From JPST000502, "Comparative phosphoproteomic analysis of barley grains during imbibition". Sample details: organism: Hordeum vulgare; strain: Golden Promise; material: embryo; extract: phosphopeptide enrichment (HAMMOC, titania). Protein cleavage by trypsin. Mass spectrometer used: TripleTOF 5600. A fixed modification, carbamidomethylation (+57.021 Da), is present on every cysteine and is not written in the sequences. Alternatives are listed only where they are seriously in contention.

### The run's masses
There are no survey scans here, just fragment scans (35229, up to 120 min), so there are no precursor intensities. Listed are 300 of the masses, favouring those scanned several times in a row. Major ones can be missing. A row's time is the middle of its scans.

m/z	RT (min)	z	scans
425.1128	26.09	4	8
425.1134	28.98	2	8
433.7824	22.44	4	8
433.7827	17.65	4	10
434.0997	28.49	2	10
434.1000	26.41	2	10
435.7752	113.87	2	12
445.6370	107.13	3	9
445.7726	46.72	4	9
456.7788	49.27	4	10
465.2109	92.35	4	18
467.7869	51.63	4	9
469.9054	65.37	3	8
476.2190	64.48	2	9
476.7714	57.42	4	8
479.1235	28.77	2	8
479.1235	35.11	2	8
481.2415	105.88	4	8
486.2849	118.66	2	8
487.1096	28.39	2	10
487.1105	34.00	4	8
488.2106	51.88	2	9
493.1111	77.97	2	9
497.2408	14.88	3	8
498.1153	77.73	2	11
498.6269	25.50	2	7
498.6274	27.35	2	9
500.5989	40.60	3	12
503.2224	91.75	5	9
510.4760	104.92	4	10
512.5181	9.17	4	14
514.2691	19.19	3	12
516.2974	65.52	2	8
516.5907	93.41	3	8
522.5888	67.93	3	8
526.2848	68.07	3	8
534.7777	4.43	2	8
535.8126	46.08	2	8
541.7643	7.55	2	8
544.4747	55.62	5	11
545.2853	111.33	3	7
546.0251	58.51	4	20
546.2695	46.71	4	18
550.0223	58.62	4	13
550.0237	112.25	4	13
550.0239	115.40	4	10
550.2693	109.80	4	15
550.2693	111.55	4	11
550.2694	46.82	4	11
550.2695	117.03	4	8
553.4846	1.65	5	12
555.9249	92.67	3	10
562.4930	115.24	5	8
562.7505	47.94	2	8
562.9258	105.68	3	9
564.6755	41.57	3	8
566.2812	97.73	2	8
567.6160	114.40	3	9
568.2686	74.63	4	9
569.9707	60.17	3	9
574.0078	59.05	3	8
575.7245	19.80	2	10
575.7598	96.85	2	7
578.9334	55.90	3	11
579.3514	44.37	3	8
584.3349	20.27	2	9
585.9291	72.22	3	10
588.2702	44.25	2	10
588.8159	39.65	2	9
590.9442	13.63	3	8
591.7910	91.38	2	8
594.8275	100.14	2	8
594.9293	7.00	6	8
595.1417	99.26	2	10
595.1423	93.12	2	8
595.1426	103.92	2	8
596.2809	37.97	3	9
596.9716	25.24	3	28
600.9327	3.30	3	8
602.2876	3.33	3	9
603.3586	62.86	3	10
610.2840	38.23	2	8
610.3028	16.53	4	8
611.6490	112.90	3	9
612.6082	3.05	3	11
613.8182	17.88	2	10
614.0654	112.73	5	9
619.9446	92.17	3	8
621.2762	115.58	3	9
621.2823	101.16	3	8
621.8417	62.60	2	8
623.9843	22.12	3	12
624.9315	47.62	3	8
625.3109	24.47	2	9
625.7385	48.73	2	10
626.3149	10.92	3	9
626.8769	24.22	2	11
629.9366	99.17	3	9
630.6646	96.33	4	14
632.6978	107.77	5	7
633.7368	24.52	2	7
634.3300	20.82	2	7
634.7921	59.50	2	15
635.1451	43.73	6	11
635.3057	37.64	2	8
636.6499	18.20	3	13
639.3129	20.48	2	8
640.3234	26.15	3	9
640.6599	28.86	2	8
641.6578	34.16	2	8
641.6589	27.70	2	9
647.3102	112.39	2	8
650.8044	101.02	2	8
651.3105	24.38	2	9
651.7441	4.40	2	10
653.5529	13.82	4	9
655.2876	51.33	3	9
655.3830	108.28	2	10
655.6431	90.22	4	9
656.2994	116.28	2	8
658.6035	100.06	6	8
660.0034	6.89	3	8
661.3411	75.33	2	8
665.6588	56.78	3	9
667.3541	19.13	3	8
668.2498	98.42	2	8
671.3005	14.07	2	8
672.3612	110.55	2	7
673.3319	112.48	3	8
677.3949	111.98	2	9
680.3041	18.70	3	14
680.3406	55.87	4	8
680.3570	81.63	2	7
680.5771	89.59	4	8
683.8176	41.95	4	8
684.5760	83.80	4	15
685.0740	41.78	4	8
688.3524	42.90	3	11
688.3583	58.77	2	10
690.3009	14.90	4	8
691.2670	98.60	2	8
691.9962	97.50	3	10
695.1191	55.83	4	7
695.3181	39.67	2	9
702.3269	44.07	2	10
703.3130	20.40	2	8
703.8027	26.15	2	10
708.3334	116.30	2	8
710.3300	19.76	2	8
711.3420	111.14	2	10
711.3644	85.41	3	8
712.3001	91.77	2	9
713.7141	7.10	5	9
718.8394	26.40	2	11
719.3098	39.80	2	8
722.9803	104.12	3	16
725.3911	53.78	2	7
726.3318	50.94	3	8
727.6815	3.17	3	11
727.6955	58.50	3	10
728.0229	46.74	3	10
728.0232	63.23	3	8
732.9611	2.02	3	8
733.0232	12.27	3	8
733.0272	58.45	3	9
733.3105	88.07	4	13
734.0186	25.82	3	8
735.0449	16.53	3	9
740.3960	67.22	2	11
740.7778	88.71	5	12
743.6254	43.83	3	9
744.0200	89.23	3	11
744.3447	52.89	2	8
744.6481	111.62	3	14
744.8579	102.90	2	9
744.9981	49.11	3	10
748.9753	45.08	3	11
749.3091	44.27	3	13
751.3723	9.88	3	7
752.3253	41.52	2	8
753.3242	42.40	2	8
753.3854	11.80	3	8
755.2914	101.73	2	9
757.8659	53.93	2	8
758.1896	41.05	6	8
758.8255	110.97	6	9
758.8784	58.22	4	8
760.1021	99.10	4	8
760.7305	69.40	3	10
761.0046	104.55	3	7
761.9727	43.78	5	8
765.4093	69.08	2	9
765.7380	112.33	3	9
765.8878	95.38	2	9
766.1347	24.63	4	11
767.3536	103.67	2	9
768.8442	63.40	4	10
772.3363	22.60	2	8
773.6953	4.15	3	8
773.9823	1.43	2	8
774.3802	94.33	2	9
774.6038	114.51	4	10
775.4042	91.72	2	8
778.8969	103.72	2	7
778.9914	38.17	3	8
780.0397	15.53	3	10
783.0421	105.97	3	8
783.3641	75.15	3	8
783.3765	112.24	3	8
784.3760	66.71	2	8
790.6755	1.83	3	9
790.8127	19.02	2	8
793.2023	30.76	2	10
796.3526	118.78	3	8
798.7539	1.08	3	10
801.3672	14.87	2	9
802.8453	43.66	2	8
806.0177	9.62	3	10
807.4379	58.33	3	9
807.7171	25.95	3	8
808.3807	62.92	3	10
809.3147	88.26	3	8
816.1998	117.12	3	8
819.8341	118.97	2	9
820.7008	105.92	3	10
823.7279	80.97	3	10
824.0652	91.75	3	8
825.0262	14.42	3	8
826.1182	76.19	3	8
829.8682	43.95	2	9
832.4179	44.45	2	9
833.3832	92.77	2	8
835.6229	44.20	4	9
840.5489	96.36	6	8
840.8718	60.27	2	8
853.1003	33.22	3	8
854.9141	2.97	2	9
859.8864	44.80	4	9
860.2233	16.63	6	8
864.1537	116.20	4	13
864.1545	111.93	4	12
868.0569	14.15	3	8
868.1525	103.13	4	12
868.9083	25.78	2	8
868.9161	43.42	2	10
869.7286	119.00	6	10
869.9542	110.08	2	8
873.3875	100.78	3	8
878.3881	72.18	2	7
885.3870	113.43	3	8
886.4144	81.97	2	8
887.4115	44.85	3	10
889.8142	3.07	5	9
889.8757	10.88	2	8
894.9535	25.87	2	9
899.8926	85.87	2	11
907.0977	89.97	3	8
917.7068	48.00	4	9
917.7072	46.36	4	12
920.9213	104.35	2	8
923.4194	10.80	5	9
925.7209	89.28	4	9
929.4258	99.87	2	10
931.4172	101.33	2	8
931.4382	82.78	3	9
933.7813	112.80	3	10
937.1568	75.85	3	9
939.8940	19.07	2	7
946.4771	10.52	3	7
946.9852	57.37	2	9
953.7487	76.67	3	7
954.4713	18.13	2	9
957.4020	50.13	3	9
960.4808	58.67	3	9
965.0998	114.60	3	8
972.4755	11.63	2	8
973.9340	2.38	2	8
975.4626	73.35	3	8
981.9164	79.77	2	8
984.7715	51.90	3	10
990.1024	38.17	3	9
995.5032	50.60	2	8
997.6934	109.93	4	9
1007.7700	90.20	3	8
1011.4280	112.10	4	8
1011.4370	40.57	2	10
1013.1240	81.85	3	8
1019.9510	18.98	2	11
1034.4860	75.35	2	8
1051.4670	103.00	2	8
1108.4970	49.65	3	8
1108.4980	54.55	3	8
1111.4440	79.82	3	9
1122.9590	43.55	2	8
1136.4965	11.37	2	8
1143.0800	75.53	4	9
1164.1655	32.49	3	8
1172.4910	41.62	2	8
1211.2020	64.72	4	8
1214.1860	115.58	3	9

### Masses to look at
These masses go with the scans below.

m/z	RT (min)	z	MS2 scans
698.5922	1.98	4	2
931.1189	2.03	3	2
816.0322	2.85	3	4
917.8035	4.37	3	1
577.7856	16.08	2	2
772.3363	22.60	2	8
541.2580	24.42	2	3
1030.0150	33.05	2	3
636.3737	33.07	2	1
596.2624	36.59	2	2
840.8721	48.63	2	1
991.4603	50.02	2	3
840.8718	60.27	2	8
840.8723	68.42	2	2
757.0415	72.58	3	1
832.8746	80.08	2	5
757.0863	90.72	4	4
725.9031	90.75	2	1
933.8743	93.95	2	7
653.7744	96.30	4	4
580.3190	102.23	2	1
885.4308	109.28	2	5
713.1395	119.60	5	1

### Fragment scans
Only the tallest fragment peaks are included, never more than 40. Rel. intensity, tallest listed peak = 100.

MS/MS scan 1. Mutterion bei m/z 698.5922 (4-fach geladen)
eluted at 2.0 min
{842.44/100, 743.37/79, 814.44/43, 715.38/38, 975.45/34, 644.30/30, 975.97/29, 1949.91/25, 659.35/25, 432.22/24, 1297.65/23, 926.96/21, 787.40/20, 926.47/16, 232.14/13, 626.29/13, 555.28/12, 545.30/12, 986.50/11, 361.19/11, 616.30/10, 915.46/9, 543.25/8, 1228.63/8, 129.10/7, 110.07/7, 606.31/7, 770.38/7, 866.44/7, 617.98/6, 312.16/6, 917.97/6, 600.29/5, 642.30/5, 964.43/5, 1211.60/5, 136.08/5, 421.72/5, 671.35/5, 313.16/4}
Ions assigned: y2 +GR (232.14); y3 +E (361.19); y4 +A (432.22); y5 +L (545.30); y6 +N (659.35); y7 +Q (787.40); y8 +Q (915.46); y9 +A (986.50); y11 +LE (1228.63); y19 (1949.91); y19^2 (975.45); b5 (543.25); b6 +T (644.30); b7 +V (743.37); b8 +V (842.44); b8^2 (421.72); b13 (1211.60); b13^2 (606.31); b19^3 (626.29); y7-NH3 (770.38); y12-H3PO4 (1297.65); y19-H3PO4^2 (926.47); a7 (715.38)
Sequence: AREGETVVPGGTGGKS[+79.9663]LEAQQNLAEGR [probable, 95%]

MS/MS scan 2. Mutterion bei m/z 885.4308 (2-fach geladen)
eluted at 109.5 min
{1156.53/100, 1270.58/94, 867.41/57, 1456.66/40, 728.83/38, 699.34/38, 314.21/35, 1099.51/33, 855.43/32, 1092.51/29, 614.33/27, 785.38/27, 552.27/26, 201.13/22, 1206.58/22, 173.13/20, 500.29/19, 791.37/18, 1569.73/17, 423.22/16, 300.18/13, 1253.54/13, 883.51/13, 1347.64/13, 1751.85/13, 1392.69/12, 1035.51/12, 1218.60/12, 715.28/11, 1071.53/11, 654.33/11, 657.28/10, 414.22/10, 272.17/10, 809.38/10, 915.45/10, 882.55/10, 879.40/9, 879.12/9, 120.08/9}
Ions assigned: y3 +FEK (423.22); y4 +E (552.27); y5 +F (699.34); y7 +GV (855.43); y9 +PM[+15.9949] (1099.51); y10 +G (1156.53); y11 +N (1270.58); y12 +W (1456.66); y12^2 (728.83); y13 +I (1569.73); y13^2 (785.38); b2 +TV (201.13); b3 +I (314.21); b4 +W (500.29); b5 +N (614.33); b8 +GPM[+15.9949] (915.45); b10 +GV (1071.53); b11 +F (1218.60); b12 +E (1347.64); y9-CH4SO (1035.51); y11-CH4SO (1206.58); y11-NH3 (1253.54); b6-NH3 (654.33); a2 (173.13); immonium F (120.08)
Sequence: TVIWNGPM[+15.9949]GVFEFEK [confident, 99%]

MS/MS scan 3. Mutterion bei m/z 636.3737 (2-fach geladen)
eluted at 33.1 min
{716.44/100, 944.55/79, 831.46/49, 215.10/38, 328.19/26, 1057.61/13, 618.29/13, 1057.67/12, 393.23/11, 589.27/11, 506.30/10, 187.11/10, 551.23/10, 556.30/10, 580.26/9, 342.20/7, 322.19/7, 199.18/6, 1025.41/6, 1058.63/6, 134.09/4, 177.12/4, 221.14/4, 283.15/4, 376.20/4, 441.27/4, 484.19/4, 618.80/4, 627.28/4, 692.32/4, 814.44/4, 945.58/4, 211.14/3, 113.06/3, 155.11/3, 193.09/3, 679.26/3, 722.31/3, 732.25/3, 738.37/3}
Ions assigned: y2 +FR (322.19); y3 +A (393.23); y4 +L (506.30); y6 +PL (716.44); y7 +D (831.46); y8 +L (944.55); b2 +DV (215.10); b3 +I (328.19); b4 +L (441.27); b5 +D (556.30); y3-NH3 (376.20); y7-NH3 (814.44); a2 (187.11)
Sequence: DVILDPLLAFR [confident, 99%]

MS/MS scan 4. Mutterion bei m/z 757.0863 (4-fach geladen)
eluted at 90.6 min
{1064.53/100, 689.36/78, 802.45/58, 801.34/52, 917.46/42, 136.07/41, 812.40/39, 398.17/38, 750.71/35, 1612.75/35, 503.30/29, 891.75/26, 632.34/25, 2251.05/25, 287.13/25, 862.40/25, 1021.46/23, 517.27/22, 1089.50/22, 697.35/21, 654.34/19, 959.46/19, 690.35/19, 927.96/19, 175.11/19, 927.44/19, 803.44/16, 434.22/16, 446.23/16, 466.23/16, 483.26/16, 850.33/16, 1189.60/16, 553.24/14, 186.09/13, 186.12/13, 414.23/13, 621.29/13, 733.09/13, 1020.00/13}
Ions assigned: y4 (503.30); y5 +E (632.34); y6 +G (689.36); y7 +L (802.45); y8 +D (917.46); y9 +F (1064.53); y22^3 (891.75); b3 +GGA (186.09); b15^2 (850.33); y3-H2O^2 (186.12); b10-H3PO4 (1021.46); b15-H3PO4^2 (801.34); immonium Y (136.07)
Sequence: GGAS[+79.9663]PPWRDDDRDGHYVFDLGENLTR [probable, 90%]

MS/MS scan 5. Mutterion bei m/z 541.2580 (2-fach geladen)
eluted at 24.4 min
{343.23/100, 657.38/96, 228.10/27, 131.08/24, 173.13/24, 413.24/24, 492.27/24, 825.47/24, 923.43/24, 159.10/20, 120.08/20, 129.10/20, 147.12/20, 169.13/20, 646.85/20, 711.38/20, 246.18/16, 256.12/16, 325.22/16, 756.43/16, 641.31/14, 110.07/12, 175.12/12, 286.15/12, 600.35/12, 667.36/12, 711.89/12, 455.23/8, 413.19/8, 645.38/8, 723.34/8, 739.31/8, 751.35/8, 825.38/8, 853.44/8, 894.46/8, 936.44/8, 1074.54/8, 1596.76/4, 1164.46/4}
Ions assigned: y1 +K (147.12); y2 +V (246.18); y3 +P (343.23); y5 +AW (600.35); y6 +G (657.38); y7 +V (756.43); y8 +S[+79.9663] (923.43); y8-H3PO4 (825.47); y8-H3PO4^2 (413.24); b3-H3PO4 (228.10); b6-H3PO4 (455.23); b7-H3PO4 (641.31); a2 (131.08); parent-H3PO4^2 (492.27)
Sequence: SAS[+79.9663]VGAWPVK [probable, 95%]

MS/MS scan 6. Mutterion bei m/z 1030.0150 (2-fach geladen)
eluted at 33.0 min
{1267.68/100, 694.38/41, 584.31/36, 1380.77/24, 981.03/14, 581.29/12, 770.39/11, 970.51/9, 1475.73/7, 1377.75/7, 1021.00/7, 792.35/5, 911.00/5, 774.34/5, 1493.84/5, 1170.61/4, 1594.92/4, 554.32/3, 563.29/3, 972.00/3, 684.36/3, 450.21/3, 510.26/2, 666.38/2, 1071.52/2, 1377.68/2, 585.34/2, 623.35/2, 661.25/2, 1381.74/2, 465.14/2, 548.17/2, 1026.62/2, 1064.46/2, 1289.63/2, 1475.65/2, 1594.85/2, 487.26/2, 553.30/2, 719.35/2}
Ions assigned: y4 (487.26); y5 +P (584.31); y6 +W (770.39); y8 +SI (970.51); y10 +SL (1170.61); y11 +P (1267.68); y12 +L (1380.77); y13 +L (1493.84); y14 +T (1594.92); y16^2 +PE (911.00); b4 (465.14); b7 +TLL (792.35); b12 (1289.63); b13 +W (1475.73); b5-H2O (548.17); b6-H3PO4 (581.29); b6-H2O (661.25); b7-H3PO4 (694.38); b7-H2O (774.34); b10-H2O (1071.52); b13-H3PO4 (1377.75); parent-H3PO4^2 (981.03); parent-H2O^2 (1021.00)
Sequence: AS[+79.9663]PETLLPSLSIWPPSQR [confident, 99%]

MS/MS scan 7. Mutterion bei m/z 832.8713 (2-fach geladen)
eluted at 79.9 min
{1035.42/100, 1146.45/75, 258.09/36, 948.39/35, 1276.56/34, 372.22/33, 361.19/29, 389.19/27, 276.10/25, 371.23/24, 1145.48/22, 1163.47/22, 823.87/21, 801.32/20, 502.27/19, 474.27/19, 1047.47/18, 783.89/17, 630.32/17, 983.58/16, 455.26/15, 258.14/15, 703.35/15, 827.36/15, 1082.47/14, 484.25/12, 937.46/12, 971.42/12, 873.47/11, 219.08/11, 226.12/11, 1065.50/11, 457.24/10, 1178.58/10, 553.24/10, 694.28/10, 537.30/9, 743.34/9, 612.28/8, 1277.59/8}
Ions assigned: y3 +PQK (372.22); y4 +T[+79.9663] (553.24); y6 +TM[+15.9949] (801.32); y7 +F (948.39); y8 +S (1035.42); y9 +Q (1163.47); y10 +L (1276.56); b2 +MS (219.08); b3 +G (276.10); b4 +L (389.19); b5 +L (502.27); b6 +Q (630.32); y2-NH3 (258.14); y4-H3PO4 (455.26); y6-H3PO4 (703.35); y8-H3PO4 (937.46); y8-CH4SO (971.42); y9-H3PO4 (1065.50); y9-H2O (1145.48); y9-NH3 (1146.45); y10-H3PO4 (1178.58); b3-H2O (258.09); a4 (361.19); a5 (474.27); parent-H3PO4^2 (783.89); parent-H2O^2 (823.87); internal PQ (226.12); internal SGLL (371.23)
Sequence: MSGLLQSFTM[+15.9949]T[+79.9663]PQK [confident, 99%]

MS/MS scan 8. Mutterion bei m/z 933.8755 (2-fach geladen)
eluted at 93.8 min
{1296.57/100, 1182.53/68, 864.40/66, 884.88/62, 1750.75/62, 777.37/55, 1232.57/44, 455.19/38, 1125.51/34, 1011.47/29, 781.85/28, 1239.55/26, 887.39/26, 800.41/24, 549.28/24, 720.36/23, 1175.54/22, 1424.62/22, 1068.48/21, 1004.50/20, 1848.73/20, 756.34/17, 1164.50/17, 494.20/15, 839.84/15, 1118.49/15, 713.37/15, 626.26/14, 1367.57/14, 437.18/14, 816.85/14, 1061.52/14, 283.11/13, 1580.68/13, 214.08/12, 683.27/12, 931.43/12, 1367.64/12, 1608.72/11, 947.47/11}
Ions assigned: y4 (549.28); y6 +GN (720.36); y7 +G (777.37); y8 +S (864.40); y9 +F (1011.47); y10 +G (1068.48); y11 +G (1125.51); y12 +G (1182.53); y13 +G (1239.55); y14 +G (1296.57); y16 +GA (1424.62); y18^2 +SS[+79.9663] (839.84); y7-CH4SO (713.37); y9-CH4SO (947.47); y11-CH4SO (1061.52); y12-H2O (1164.50); y18-H3PO4 (1580.68); parent-H3PO4^2 (884.88)
Sequence: TSSS[+79.9663]GAGGGGGFSGGNNM[+15.9949]LR [possible, 45%] / TSS[+79.9663]SGAGGGGGFSGGNNM[+15.9949]LR [unlikely, 30%] / TS[+79.9663]SSGAGGGGGFSGGNNM[+15.9949]LR [unlikely, 10%] / T[+79.9663]SSSGAGGGGGFSGGNNM[+15.9949]LR [unlikely, 5%]

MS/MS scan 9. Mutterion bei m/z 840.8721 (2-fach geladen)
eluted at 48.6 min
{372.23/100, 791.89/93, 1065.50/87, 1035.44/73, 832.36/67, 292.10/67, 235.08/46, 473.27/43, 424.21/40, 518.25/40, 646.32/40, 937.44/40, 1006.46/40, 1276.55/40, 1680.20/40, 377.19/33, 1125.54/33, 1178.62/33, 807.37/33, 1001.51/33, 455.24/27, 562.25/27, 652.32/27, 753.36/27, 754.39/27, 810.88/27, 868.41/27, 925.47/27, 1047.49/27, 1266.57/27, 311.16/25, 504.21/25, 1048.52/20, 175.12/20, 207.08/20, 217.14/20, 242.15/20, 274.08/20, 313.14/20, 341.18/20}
Against scan 7, this peptide measures about 16.00 Da heavier. Recurring here: scan 7's y3, y8 and y10. Moved by the same mass: scan 7's b3 to 292.10, b6 to 646.32.
Ions assigned: y3 +PQK (372.23); y4 +T (473.27); y7 +FTM[+15.9949] (868.41); y8 +S[+79.9663] (1035.44); y10 +LQ (1276.55); b3 +M[+15.9949]SG (292.10); b6 +LLQ (646.32); y8-H3PO4 (937.44); y9-H3PO4 (1065.50); b3-H2O (274.08); b4-CH4SO (341.18); a2 (207.08); parent-H3PO4^2 (791.89); parent-NH3^2 (832.36); internal LQ (242.15)
Sequence: M[+15.9949]SGLLQS[+79.9663]FTM[+15.9949]TPQK [possible, 60%] / M[+15.9949]SGLLQSFT[+79.9663]M[+15.9949]TPQK [unlikely, 30%] / M[+15.9949]SGLLQSFTM[+15.9949]T[+79.9663]PQK [unlikely, 5%]

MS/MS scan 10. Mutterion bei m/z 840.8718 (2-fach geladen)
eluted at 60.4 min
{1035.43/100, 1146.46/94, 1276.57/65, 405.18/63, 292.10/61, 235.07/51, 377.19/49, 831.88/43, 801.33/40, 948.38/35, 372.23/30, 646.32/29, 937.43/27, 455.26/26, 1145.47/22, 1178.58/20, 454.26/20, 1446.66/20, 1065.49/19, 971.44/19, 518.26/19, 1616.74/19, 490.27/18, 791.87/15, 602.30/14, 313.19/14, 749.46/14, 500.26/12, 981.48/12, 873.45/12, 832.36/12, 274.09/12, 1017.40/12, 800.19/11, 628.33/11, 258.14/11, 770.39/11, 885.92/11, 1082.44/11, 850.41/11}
Relative to scan 7, the neutral mass is about 16.00 Da heavier. Recurring here: that scan's y3, y6, y7, y8 and y10. Shifted by that mass: scan 7's b2 to 235.07, b3 to 292.10, b4 to 405.18, b5 to 518.26, b6 to 646.32.
Ions assigned: y3 +PQK (372.23); y6 +TM[+15.9949]T[+79.9663] (801.33); y7 +F (948.38); y8 +S (1035.43); y10 +LQ (1276.57); y12 +GL (1446.66); b2 +M[+15.9949]S (235.07); b3 +G (292.10); b4 +L (405.18); b5 +L (518.26); b6 +Q (646.32); b9 +SFT (981.48); y2-NH3 (258.14); y4-H3PO4 (455.26); y5-H3PO4 (602.30); y7-H3PO4 (850.41); y8-H2O (1017.40); y9-H3PO4 (1065.49); y9-H2O (1145.47); y9-NH3 (1146.46); y10-H3PO4 (1178.58); b3-H2O (274.09); b5-H2O (500.26); a4 (377.19); a5 (490.27); parent-H3PO4^2 (791.87); parent-H2O^2 (831.88); parent-NH3^2 (832.36)
Sequence: M[+15.9949]SGLLQSFTM[+15.9949]T[+79.9663]PQK [confident, 99%]

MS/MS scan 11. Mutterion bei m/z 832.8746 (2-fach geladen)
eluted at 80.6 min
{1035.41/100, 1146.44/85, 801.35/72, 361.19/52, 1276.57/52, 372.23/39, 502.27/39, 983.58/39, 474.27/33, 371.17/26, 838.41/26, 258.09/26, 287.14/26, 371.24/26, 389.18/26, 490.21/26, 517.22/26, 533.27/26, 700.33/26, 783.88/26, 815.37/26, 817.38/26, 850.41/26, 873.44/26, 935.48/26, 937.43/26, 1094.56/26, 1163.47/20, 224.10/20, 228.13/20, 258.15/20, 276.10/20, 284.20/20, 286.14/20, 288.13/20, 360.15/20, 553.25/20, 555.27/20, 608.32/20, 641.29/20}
Same precursor as scan 7. The peaks in common include scan 7's b3, b4, b5, y3, y8, y9 and y10.
Ions assigned: y3 +PQK (372.23); y8 (1035.41); y9 +Q (1163.47); y10 +L (1276.57); b3 +MSG (276.10); b4 +L (389.18); b5 +L (502.27); y2-NH3 (258.15); y7-H3PO4 (850.41); y8-H3PO4 (937.43); y9-NH3 (1146.44); b3-H2O (258.09); b4-H2O (371.17); b7-NH3 (700.33); a4 (361.19); a5 (474.27); parent-H3PO4^2 (783.88)
Sequence: MSGLLQSFTM[+15.9949]T[+79.9663]PQK [likely, 70%] / MSGLLQSFT[+79.9663]M[+15.9949]TPQK [unlikely, 20%]

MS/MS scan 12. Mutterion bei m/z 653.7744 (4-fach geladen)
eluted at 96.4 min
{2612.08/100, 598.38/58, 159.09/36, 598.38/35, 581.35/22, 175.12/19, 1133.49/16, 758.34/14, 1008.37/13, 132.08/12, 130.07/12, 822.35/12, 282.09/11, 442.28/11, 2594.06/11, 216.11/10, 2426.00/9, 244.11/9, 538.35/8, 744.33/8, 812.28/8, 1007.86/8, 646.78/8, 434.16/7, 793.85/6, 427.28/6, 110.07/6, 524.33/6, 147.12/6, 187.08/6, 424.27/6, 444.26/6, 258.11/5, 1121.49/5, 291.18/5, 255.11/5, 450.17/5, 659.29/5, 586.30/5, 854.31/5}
Ions assigned: no assignments
Sequence: no confident match

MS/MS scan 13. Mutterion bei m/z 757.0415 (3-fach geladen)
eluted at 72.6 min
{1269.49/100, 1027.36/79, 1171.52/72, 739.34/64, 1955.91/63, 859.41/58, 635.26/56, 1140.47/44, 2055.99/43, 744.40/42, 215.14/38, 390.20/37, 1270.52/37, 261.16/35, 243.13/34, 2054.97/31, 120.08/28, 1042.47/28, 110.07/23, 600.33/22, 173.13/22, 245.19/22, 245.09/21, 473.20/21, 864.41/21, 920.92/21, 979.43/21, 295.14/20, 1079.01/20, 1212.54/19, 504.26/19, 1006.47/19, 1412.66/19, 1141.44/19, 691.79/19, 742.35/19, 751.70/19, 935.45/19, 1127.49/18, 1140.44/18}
Ions assigned: y3 +GGK (261.16); y4 +E (390.20); y6 +PL (600.33); y8 +GS (744.40); y9 +N[+0.9840] (859.41); y10 +F (1006.47); y14^2 (742.35); y17^2 +DEL (920.92); y18 +D (1955.91); y19 +V (2054.97); b2 +LT (215.14); immonium F (120.08); y19+i (2055.99)
Sequence: LTVDDELRTGYFN[+0.9840]GSPLEGGK [confident, 99%]

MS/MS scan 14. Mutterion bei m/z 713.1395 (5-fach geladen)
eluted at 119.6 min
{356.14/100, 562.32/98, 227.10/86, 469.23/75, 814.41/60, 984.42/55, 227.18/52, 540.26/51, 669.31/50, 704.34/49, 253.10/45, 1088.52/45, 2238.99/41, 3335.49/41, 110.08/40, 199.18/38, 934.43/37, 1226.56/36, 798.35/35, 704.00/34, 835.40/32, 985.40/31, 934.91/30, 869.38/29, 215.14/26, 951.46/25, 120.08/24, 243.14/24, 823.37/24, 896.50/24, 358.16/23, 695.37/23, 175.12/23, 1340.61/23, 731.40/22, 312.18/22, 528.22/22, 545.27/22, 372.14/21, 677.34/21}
Ions assigned: y1 +R (175.12); y2 +H (312.18); y4 +HI (562.32); y5 +D (677.34); y6 +H (814.41); y7 +H (951.46); y8 +H (1088.52); y10 +HD (1340.61); y15^2 (934.43); y17^3 +LE (704.00); y18 +E (2238.99); y28 (3335.49); b2 +LL (227.18); y13-H2O^2 (823.37); a2 (199.18); internal PEE (356.14); internal DLE (358.16); internal LPEE (469.23); internal PEELAE (669.31); immonium F (120.08)
Sequence: LLPEELAEEADLELEGFAHDHDHHHDHIHR [probable, 90%]

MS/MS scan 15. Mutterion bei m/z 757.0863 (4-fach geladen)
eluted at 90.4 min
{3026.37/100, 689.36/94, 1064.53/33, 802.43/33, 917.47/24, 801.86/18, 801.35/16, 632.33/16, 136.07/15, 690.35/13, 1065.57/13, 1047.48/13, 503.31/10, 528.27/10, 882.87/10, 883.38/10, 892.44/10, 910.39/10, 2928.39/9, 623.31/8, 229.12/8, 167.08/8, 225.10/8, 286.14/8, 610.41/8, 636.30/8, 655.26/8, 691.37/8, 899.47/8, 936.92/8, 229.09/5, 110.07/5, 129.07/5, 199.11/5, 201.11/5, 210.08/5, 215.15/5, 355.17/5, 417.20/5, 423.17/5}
Same precursor as scan 4 and at about the same time. Shared peaks include that scan's y5, y6, y8 and y9.
Ions assigned: y5 (632.33); y6 +G (689.36); y7 +L (802.43); y8 +D (917.47); y9 +F (1064.53); y16^3 (636.30); y8-H2O (899.47); b15-H3PO4^2 (801.35); b16-H3PO4^2 (882.87); internal GA (129.07)
Sequence: GGAS[+79.9663]PPWRDDDRDGHYVFDLGENLTR [probable, 90%]

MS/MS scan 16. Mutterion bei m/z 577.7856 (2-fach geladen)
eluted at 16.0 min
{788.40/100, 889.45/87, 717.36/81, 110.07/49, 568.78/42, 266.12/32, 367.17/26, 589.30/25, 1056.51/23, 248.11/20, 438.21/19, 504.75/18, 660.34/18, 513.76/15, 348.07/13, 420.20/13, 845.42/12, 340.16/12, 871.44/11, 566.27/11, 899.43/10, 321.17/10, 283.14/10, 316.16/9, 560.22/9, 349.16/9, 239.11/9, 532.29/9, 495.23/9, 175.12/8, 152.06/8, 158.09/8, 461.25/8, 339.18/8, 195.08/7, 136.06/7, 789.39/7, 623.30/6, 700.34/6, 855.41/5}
Ions assigned: y1 +R (175.12); y5 (461.25); y6 +A (532.29); y7 +G (589.30); y8 +A (660.34); y9 +G (717.36); y10 +A (788.40); y11 +T (889.45); y12^2 +H (513.76); b3 +AGH (266.12); b4 +T (367.17); b5 +A (438.21); b6 +G (495.23); b7 +A (566.27); b8 +G (623.30); y1-NH3 (158.09); y3-NH3 (316.16); y9-NH3 (700.34); y11-H2O (871.44); y12-H2O^2 (504.75); b3-H2O (248.11); b4-H2O (349.16); b5-H2O (420.20); a4 (339.18); parent-H2O^2 (568.78); internal HT (239.11); immonium H (110.07)
Sequence: AGHTAGAGAGAGTR [confident, 99%]

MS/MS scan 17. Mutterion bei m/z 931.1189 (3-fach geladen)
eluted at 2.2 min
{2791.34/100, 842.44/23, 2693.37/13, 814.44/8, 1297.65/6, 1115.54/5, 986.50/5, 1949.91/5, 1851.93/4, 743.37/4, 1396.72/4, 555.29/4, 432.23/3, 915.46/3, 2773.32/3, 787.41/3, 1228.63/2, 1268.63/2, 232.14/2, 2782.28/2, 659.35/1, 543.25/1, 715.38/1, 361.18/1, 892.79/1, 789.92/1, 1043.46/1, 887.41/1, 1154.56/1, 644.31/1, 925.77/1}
Same neutral mass as scan 1, in a different charge state and at about the same time. Shared peaks include scan 1's y3, y4, y6, y7, y8, y9, y11 and y19.
Ions assigned: y2 +GR (232.14); y3 +E (361.18); y4 +A (432.23); y6 +NL (659.35); y7 +Q (787.41); y8 +Q (915.46); y9 +A (986.50); y10 +E (1115.54); y11 +L (1228.63); y19 (1949.91); b5 (543.25); b6 +T (644.31); b7 +V (743.37); b8 +V (842.44); b14 (1268.63); b15 +K (1396.72); y12-H3PO4 (1297.65); y19-H3PO4 (1851.93); b17-H3PO4^2 (789.92); a7 (715.38); a8 (814.44); parent (2791.34)
Sequence: AREGETVVPGGTGGKS[+79.9663]LEAQQNLAEGR [confident, 99%]

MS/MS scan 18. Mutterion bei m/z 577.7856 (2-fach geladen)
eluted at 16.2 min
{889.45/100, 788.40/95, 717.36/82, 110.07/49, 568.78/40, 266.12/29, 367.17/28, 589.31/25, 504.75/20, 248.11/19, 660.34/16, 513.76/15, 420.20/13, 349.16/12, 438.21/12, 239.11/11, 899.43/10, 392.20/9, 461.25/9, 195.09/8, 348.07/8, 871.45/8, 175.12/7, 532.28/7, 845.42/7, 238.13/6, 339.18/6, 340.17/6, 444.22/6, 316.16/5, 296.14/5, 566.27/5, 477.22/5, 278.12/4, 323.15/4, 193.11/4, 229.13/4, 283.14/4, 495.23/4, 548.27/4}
The same precursor as scan 16 and at about the same time. Recurring here: scan 16's y5, y6, y7, y8, y9, y10, y11 and y12^2.
Ions assigned: y1 +R (175.12); y5 (461.25); y6 +A (532.28); y7 +G (589.31); y8 +A (660.34); y9 +G (717.36); y10 +A (788.40); y11 +T (889.45); y12^2 +H (513.76); b3 +AGH (266.12); b4 +T (367.17); b5 +A (438.21); b6 +G (495.23); b7 +A (566.27); y3-NH3 (316.16); y5-NH3 (444.22); y11-H2O (871.45); y12-H2O^2 (504.75); b3-H2O (248.11); b4-H2O (349.16); b5-H2O (420.20); b6-H2O (477.22); b7-H2O (548.27); a3 (238.13); a4 (339.18); parent-H2O^2 (568.78); internal GH (195.09); internal HT (239.11); internal GHT-H2O (278.12); internal GHT (296.14); immonium H (110.07)
Sequence: AGHTAGAGAGAGTR [confident, 99%]

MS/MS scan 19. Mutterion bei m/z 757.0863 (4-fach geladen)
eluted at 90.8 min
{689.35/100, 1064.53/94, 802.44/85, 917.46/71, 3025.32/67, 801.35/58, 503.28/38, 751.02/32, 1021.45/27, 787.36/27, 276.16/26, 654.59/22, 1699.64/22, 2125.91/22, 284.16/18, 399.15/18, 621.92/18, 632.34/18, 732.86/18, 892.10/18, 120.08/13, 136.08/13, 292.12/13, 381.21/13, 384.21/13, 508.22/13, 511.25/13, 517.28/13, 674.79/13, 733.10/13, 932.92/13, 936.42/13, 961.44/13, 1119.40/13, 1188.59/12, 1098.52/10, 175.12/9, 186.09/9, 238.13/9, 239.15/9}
The same precursor as scan 4 and at about the same time. The peaks in common include that scan's b3, y4, y5, y6, y7, y8 and y9.
Ions assigned: y2 +TR (276.16); y4 +NL (503.28); y5 +E (632.34); y6 +G (689.35); y7 +L (802.44); y8 +D (917.46); y9 +F (1064.53); b3 +GGA (186.09); b10 (1119.40); b15 (1699.64); b17^3 +YV (654.59); b10-H3PO4 (1021.45); b15-H3PO4^2 (801.35); b19-H3PO4 (2125.91); immonium F (120.08); immonium Y (136.08)
Sequence: GGAS[+79.9663]PPWRDDDRDGHYVFDLGENLTR [probable, 90%]

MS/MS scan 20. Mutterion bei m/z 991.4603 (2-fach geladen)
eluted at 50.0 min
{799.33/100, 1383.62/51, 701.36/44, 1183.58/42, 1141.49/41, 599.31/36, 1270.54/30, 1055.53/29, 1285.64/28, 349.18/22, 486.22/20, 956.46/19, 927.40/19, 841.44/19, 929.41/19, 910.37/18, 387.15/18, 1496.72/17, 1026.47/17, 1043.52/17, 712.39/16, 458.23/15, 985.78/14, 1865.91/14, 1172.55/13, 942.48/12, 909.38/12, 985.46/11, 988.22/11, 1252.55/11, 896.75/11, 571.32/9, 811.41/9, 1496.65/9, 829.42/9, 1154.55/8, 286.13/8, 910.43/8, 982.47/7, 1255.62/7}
Ions assigned: y3 +SSR (349.18); y7 (799.33); y8 +Q (927.40); y9 +V (1026.47); y10 +D (1141.49); y11 +E (1270.54); y12 +L (1383.62); y13 +I (1496.72); b4 (387.15); b5 +V (486.22); b6 +I (599.31); b7 +L (712.39); b8 +E (841.44); b9 +D (956.46); b10 +V (1055.53); b11 +Q (1183.58); y7-H3PO4 (701.36); y8-H3PO4 (829.42); y8-H2O (909.38); y8-NH3 (910.37); y10-H3PO4 (1043.52); y11-H3PO4 (1172.55); y12-H3PO4 (1285.64); a5 (458.23); parent-H3PO4^2 (942.48)
Sequence: AEGEVILEDVQPS[+79.9663]SVSSR [possible, 55%] / AEGEVILEDVQPSS[+79.9663]VSSR [unlikely, 35%]

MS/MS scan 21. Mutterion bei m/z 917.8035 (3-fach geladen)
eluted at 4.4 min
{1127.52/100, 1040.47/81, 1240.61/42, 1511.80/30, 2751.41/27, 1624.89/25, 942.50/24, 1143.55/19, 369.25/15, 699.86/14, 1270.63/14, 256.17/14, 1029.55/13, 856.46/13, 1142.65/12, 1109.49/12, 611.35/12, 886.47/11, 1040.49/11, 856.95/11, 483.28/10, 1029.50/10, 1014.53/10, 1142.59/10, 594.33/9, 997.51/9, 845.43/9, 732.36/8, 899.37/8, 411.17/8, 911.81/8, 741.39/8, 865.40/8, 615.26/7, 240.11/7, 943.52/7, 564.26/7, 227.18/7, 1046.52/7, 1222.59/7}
Ions assigned: y3 +S[+79.9663]PK (411.17); y5 +GF (615.26); y9 (1040.47); y10 +S (1127.52); y10^2 (564.26); y11 +L (1240.61); b3 +AAI (256.17); b4 +L (369.25); b5 +N (483.28); b6 +Q (611.35); b8 +FQ (886.47); b9 +Q (1014.53); b10 +Q (1142.59); b11 +Q (1270.63); b13 +QL (1511.80); b14 +L (1624.89); y7-H3PO4 (732.36); y9-H3PO4 (942.50); y10-H3PO4 (1029.55); y10-H2O (1109.49); y11-H2O (1222.59); b6-NH3 (594.33); b7-NH3 (741.39); b9-NH3 (997.51); parent-H2O^3 (911.81)
Sequence: AAILNQFQQQQQLLSPINTGFS[+79.9663]PK [confident, 99%]

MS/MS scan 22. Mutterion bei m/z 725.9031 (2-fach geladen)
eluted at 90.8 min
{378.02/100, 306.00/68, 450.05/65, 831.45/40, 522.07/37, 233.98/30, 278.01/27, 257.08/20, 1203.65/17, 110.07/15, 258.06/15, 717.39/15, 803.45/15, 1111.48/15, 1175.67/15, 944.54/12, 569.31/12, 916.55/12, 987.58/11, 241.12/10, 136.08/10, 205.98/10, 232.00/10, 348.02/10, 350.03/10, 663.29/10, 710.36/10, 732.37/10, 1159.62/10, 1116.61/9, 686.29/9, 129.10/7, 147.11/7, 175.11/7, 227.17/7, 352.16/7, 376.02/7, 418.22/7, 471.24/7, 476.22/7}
Ions assigned: y1 +K (147.11); b5 (569.31); b6 +Y (732.37); b7 +V (831.45); b8 +I (944.54); b10 +AT (1116.61); b11 +S (1203.65); y1-H2O (129.10); a7 (803.45); parent-NH3^2 (717.39); immonium Y (136.08)
Sequence: RVNQAYVIATSTK [confident, 99%]

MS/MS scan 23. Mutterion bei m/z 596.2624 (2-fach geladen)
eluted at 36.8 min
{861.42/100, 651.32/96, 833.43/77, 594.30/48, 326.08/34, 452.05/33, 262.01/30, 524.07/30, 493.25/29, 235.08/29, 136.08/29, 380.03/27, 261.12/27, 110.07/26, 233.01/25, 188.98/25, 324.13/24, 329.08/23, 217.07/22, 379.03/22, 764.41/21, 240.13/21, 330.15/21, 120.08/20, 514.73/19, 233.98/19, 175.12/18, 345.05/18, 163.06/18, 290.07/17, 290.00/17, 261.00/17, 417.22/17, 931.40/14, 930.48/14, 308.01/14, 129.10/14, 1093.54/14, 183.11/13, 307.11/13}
Ions assigned: y1 +R (175.12); y5 (493.25); y6 +T (594.30); y7 +G (651.32); y8 +L (764.41); y9 +S[+79.9663] (931.40); y10^2 +P (514.73); b2 +YP (261.12); y9-H3PO4 (833.43); y9-H3PO4^2 (417.22); y10-H3PO4 (930.48); b3-H3PO4 (330.15); immonium F (120.08); immonium Y (136.08)
Sequence: YPS[+79.9663]LGTGGGFR [confident, 99%]

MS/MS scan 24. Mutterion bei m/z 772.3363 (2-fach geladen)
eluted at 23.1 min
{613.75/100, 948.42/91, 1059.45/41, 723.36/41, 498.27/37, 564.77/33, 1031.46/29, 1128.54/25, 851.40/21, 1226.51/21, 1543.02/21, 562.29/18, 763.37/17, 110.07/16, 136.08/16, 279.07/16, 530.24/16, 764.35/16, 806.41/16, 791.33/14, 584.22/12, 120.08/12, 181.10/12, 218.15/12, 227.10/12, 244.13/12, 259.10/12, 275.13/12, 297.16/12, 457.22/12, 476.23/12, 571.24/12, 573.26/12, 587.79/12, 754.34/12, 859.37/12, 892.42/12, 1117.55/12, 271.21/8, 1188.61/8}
Ions assigned: y2 +AK (218.15); y5 +NTE (562.29); y7 +SD (764.35); y9 +PS (948.42); y11 +PT[+79.9663] (1226.51); y11^2 (613.75); y10-H3PO4 (1031.46); y11-H3PO4 (1128.54); y11-H3PO4^2 (564.77); b5-H3PO4 (498.27); parent-H3PO4^2 (723.36); immonium F (120.08)
Sequence: FGLPT[+79.9663]PSSDNTEAK [probable, 90%]

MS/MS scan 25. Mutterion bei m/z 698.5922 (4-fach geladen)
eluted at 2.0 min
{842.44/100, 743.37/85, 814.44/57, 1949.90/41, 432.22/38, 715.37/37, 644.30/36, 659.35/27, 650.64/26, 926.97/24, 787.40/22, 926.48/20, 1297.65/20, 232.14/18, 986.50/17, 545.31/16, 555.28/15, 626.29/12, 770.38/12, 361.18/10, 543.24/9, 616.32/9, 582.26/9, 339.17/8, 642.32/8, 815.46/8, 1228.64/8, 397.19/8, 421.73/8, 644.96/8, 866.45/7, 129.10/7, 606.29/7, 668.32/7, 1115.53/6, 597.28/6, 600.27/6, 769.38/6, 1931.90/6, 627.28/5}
The same precursor as scan 1 and at about the same time. Recurring here: that scan's y3, y4, y5, y6, y7, y9, y11 and y19.
Ions assigned: y2 +GR (232.14); y3 +E (361.18); y4 +A (432.22); y5 +L (545.31); y6 +N (659.35); y7 +Q (787.40); y9 +AQ (986.50); y10 +E (1115.53); y11 +L (1228.64); y19 (1949.90); y19^3 (650.64); b5 (543.24); b6 +T (644.30); b7 +V (743.37); b8 +V (842.44); b8^2 (421.73); b13^2 (606.29); b19^3 (626.29); y6-NH3 (642.32); y7-NH3 (770.38); y12-H3PO4 (1297.65); y19-H2O (1931.90); y19-H3PO4^2 (926.48); b4-NH3 (397.19); b6-NH3 (627.28); a7 (715.37); a8 (814.44)
Sequence: AREGETVVPGGTGGKS[+79.9663]LEAQQNLAEGR [probable, 85%] / AREGETVVPGGT[+79.9663]GGKSLEAQQNLAEGR [unlikely, 15%]

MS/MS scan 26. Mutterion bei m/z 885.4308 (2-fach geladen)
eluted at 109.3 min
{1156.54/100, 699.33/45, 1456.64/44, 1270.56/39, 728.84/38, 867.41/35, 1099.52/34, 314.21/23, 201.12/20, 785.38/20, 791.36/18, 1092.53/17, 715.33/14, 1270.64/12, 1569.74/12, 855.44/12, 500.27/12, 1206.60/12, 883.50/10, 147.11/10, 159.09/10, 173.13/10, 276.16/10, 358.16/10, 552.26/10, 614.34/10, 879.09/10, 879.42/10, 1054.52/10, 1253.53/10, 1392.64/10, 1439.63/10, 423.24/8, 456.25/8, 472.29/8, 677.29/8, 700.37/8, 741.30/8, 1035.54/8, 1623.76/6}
The same precursor as scan 2 and at about the same time. Recurring here: that scan's y7, y9, y10, y11, y12, y12^2, y13 and y13^2.
Ions assigned: y2 +EK (276.16); y4 +EF (552.26); y5 +F (699.33); y7 +GV (855.44); y9 +PM[+15.9949] (1099.52); y10 +G (1156.54); y11 +N (1270.56); y12 +W (1456.64); y12^2 (728.84); y13 +I (1569.74); y13^2 (785.38); b2 +TV (201.12); b3 +I (314.21); b5 +WN (614.34); b14 (1623.76); y11-NH3 (1253.53); y12-NH3 (1439.63); b10-NH3 (1054.52); a2 (173.13); immonium W (159.09)
Sequence: TVIWNGPM[+15.9949]GVFEFEK [confident, 99%]

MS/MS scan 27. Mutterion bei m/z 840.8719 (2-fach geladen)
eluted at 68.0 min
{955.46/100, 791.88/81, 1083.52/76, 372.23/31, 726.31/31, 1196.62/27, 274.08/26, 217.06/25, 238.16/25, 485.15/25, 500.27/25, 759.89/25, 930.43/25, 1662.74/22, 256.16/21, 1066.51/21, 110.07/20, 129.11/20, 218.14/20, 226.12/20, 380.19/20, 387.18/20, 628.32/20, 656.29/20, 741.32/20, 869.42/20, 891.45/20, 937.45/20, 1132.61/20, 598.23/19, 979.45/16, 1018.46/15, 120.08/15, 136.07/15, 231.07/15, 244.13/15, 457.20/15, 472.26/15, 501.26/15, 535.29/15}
Ions assigned: y3 +PQK (372.23); y8 (955.46); y9 +Q (1083.52); b4 (485.15); b5 +L (598.23); y8-CH4SO (891.45); y8-H2O (937.45); b2-H3PO4 (217.06); b3-H3PO4 (274.08); b4-H3PO4 (387.18); parent-H3PO4^2 (791.88); immonium F (120.08)
Sequence: M[+15.9949]S[+79.9663]GLLQSFTM[+15.9949]TPQK [probable, 90%]

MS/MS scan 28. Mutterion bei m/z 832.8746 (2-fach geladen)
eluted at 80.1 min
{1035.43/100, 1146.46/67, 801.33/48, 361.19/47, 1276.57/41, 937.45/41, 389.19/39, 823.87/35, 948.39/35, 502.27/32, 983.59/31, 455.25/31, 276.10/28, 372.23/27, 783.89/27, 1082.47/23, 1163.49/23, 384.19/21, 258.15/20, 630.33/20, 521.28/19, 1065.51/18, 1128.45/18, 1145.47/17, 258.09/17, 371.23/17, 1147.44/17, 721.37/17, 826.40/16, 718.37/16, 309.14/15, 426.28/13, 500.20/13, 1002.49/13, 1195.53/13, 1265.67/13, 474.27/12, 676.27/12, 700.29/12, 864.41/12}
The same precursor as scan 7 and at about the same time. Shared peaks include that scan's b5, b6, y3, y6, y7, y8, y9 and y10.
Ions assigned: y3 +PQK (372.23); y6 +TM[+15.9949]T[+79.9663] (801.33); y7 +F (948.39); y8 +S (1035.43); y9 +Q (1163.49); y10 +L (1276.57); b3 +MSG (276.10); b4 +L (389.19); b5 +L (502.27); b6 +Q (630.33); b8 +SF (864.41); y2-NH3 (258.15); y4-H3PO4 (455.25); y8-H3PO4 (937.45); y9-H3PO4 (1065.51); y9-H2O (1145.47); y9-NH3 (1146.46); y13-H3PO4^2 (718.37); b3-H2O (258.09); b11-H3PO4 (1195.53); a4 (361.19); a5 (474.27); parent-H3PO4^2 (783.89); parent-H2O^2 (823.87); internal SGLL (371.23)
Sequence: MSGLLQSFTM[+15.9949]T[+79.9663]PQK [probable, 90%] / MSGLLQSFT[+79.9663]M[+15.9949]TPQK [unlikely, 5%]

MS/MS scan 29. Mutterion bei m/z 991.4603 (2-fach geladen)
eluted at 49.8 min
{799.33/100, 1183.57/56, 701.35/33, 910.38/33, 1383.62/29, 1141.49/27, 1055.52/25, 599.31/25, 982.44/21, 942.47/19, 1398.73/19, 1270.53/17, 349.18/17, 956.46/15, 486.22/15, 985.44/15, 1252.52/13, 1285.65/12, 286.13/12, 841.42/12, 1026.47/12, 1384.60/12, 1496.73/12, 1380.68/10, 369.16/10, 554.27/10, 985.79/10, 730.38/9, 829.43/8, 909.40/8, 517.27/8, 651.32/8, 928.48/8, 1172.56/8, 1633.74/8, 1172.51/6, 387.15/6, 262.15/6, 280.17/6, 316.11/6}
Ions assigned: y2 +SR (262.15); y3 +S (349.18); y7 (799.33); y9 +VQ (1026.47); y10 +D (1141.49); y11 +E (1270.53); y12 +L (1383.62); b4 (387.15); b5 +V (486.22); b6 +I (599.31); b8 +LE (841.42); b9 +D (956.46); b10 +V (1055.52); b11 +Q (1183.57); b15 (1633.74); y5-H3PO4 (517.27); y7-H3PO4 (701.35); y8-H3PO4 (829.43); y8-H2O (909.40); y8-NH3 (910.38); y9-H3PO4 (928.48); y11-H3PO4 (1172.56); y11-H2O (1252.52); y12-H3PO4 (1285.65); y13-H3PO4 (1398.73); parent-H3PO4^2 (942.47); parent-H2O^2 (982.44); internal EGE (316.11)
Sequence: AEGEVILEDVQPSS[+79.9663]VSSR [likely, 75%] / AEGEVILEDVQPS[+79.9663]SVSSR [unlikely, 15%] / AEGEVILEDVQPSSVS[+79.9663]SR [unlikely, 10%]

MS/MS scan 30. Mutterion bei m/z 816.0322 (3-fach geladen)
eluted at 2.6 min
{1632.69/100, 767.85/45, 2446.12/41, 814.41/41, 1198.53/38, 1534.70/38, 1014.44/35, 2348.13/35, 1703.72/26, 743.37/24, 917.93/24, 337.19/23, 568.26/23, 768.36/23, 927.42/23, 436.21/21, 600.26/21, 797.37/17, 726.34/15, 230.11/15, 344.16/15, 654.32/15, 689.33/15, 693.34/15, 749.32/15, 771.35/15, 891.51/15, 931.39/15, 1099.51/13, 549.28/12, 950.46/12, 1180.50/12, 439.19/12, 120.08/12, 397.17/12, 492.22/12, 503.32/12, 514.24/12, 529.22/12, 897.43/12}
Ions assigned: y4 (436.21); y5 +L (549.28); y7 +GS (693.34); y9 +SM[+15.9949] (927.42); y10 +S (1014.44); y12 +PS (1198.53); y16 (1632.69); y17 +A (1703.72); y19^2 +SA (931.39); b9 (743.37); b10 +A (814.41); y12-H2O (1180.50); y16-H3PO4 (1534.70); y16-H3PO4^2 (767.85); y20-H3PO4^2 (917.93); b8-H2O (654.32); b9-NH3 (726.34); b10-NH3 (797.37); b12-H2O (950.46); internal AANS (344.16)
Sequence: VAANSAASAAPGLS[+79.9663]PSSSM[+15.9949]GSLSSDK [probable, 90%]

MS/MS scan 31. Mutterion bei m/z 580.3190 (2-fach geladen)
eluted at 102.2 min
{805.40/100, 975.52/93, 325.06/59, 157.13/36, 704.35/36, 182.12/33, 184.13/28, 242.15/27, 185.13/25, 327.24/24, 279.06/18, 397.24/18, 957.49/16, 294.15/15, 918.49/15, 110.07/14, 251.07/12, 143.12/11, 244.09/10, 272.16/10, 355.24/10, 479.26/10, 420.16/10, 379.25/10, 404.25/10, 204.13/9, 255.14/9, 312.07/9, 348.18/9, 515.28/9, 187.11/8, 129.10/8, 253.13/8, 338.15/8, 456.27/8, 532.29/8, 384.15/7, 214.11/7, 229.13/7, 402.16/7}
Ions assigned: y2 +GK (204.13); y4 +TV (404.25); y7 +GDQ (704.35); y8 +T (805.40); y9 +L (918.49); y10 +G (975.52); b2 +AL (185.13); b3 +G (242.15); b4 +L (355.24); y2-NH3 (187.11); y5-NH3 (515.28); y10-H2O (957.49); y10-H2O^2 (479.26); a2 (157.13); a4 (327.24); internal GLT (272.16)
Sequence: ALGLTGDQTVGK [confident, 99%]

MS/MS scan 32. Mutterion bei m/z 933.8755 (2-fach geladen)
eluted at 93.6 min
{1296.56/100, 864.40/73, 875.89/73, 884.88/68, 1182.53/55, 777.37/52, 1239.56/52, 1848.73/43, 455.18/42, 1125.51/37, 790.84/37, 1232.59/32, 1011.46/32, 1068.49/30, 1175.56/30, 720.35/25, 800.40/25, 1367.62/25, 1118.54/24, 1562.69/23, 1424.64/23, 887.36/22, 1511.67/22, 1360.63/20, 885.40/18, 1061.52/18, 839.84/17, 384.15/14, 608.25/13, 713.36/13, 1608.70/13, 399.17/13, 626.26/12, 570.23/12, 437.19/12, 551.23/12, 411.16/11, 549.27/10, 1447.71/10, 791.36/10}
Ions assigned: y4 (549.27); y6 +GN (720.35); y7 +G (777.37); y8 +S (864.40); y9 +F (1011.46); y10 +G (1068.49); y11 +G (1125.51); y12 +G (1182.53); y13 +G (1239.56); y14 +G (1296.56); y15 +A (1367.62); y16 +G (1424.64); y17 +S (1511.67); y18^2 +S[+79.9663] (839.84); y8-CH4SO (800.40); y11-CH4SO (1061.52); y13-CH4SO (1175.56); y16-CH4SO (1360.63); y18-H3PO4^2 (790.84); parent-H3PO4^2 (884.88)
Sequence: TSS[+79.9663]SGAGGGGGFSGGNNM[+15.9949]LR [possible, 60%] / TSSS[+79.9663]GAGGGGGFSGGNNM[+15.9949]LR [unlikely, 20%] / TS[+79.9663]SSGAGGGGGFSGGNNM[+15.9949]LR [unlikely, 10%] / T[+79.9663]SSSGAGGGGGFSGGNNM[+15.9949]LR [unlikely, 5%]

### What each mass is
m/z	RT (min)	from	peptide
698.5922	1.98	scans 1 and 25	AREGETVVPGGTGGKS[+79.9663]LEAQQNLAEGR
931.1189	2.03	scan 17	AREGETVVPGGTGGKS[+79.9663]LEAQQNLAEGR
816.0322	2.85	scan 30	VAANSAASAAPGLS[+79.9663]PSSSM[+15.9949]GSLSSDK
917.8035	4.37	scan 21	AAILNQFQQQQQLLSPINTGFS[+79.9663]PK
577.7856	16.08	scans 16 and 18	AGHTAGAGAGAGTR
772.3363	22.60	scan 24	FGLPT[+79.9663]PSSDNTEAK
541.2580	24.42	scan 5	SAS[+79.9663]VGAWPVK
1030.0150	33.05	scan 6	AS[+79.9663]PETLLPSLSIWPPSQR
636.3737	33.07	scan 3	DVILDPLLAFR
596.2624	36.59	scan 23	YPS[+79.9663]LGTGGGFR
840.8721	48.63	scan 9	M[+15.9949]SGLLQS[+79.9663]FTM[+15.9949]TPQK (site uncertain)
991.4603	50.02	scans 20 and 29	AEGEVILEDVQPSS[+79.9663]VSSR (site uncertain)
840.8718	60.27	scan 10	M[+15.9949]SGLLQSFTM[+15.9949]T[+79.9663]PQK
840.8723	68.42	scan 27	M[+15.9949]S[+79.9663]GLLQSFTM[+15.9949]TPQK
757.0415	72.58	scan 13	LTVDDELRTGYFN[+0.9840]GSPLEGGK
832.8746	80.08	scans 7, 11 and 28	MSGLLQSFTM[+15.9949]T[+79.9663]PQK
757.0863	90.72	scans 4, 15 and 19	GGAS[+79.9663]PPWRDDDRDGHYVFDLGENLTR
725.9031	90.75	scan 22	RVNQAYVIATSTK
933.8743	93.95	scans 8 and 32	TSS[+79.9663]SGAGGGGGFSGGNNM[+15.9949]LR (site uncertain)
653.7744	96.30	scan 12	unlabelled
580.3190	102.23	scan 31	ALGLTGDQTVGK
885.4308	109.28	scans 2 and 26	TVIWNGPM[+15.9949]GVFEFEK
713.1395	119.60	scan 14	LLPEELAEEADLELEGFAHDHDHHHDHIHR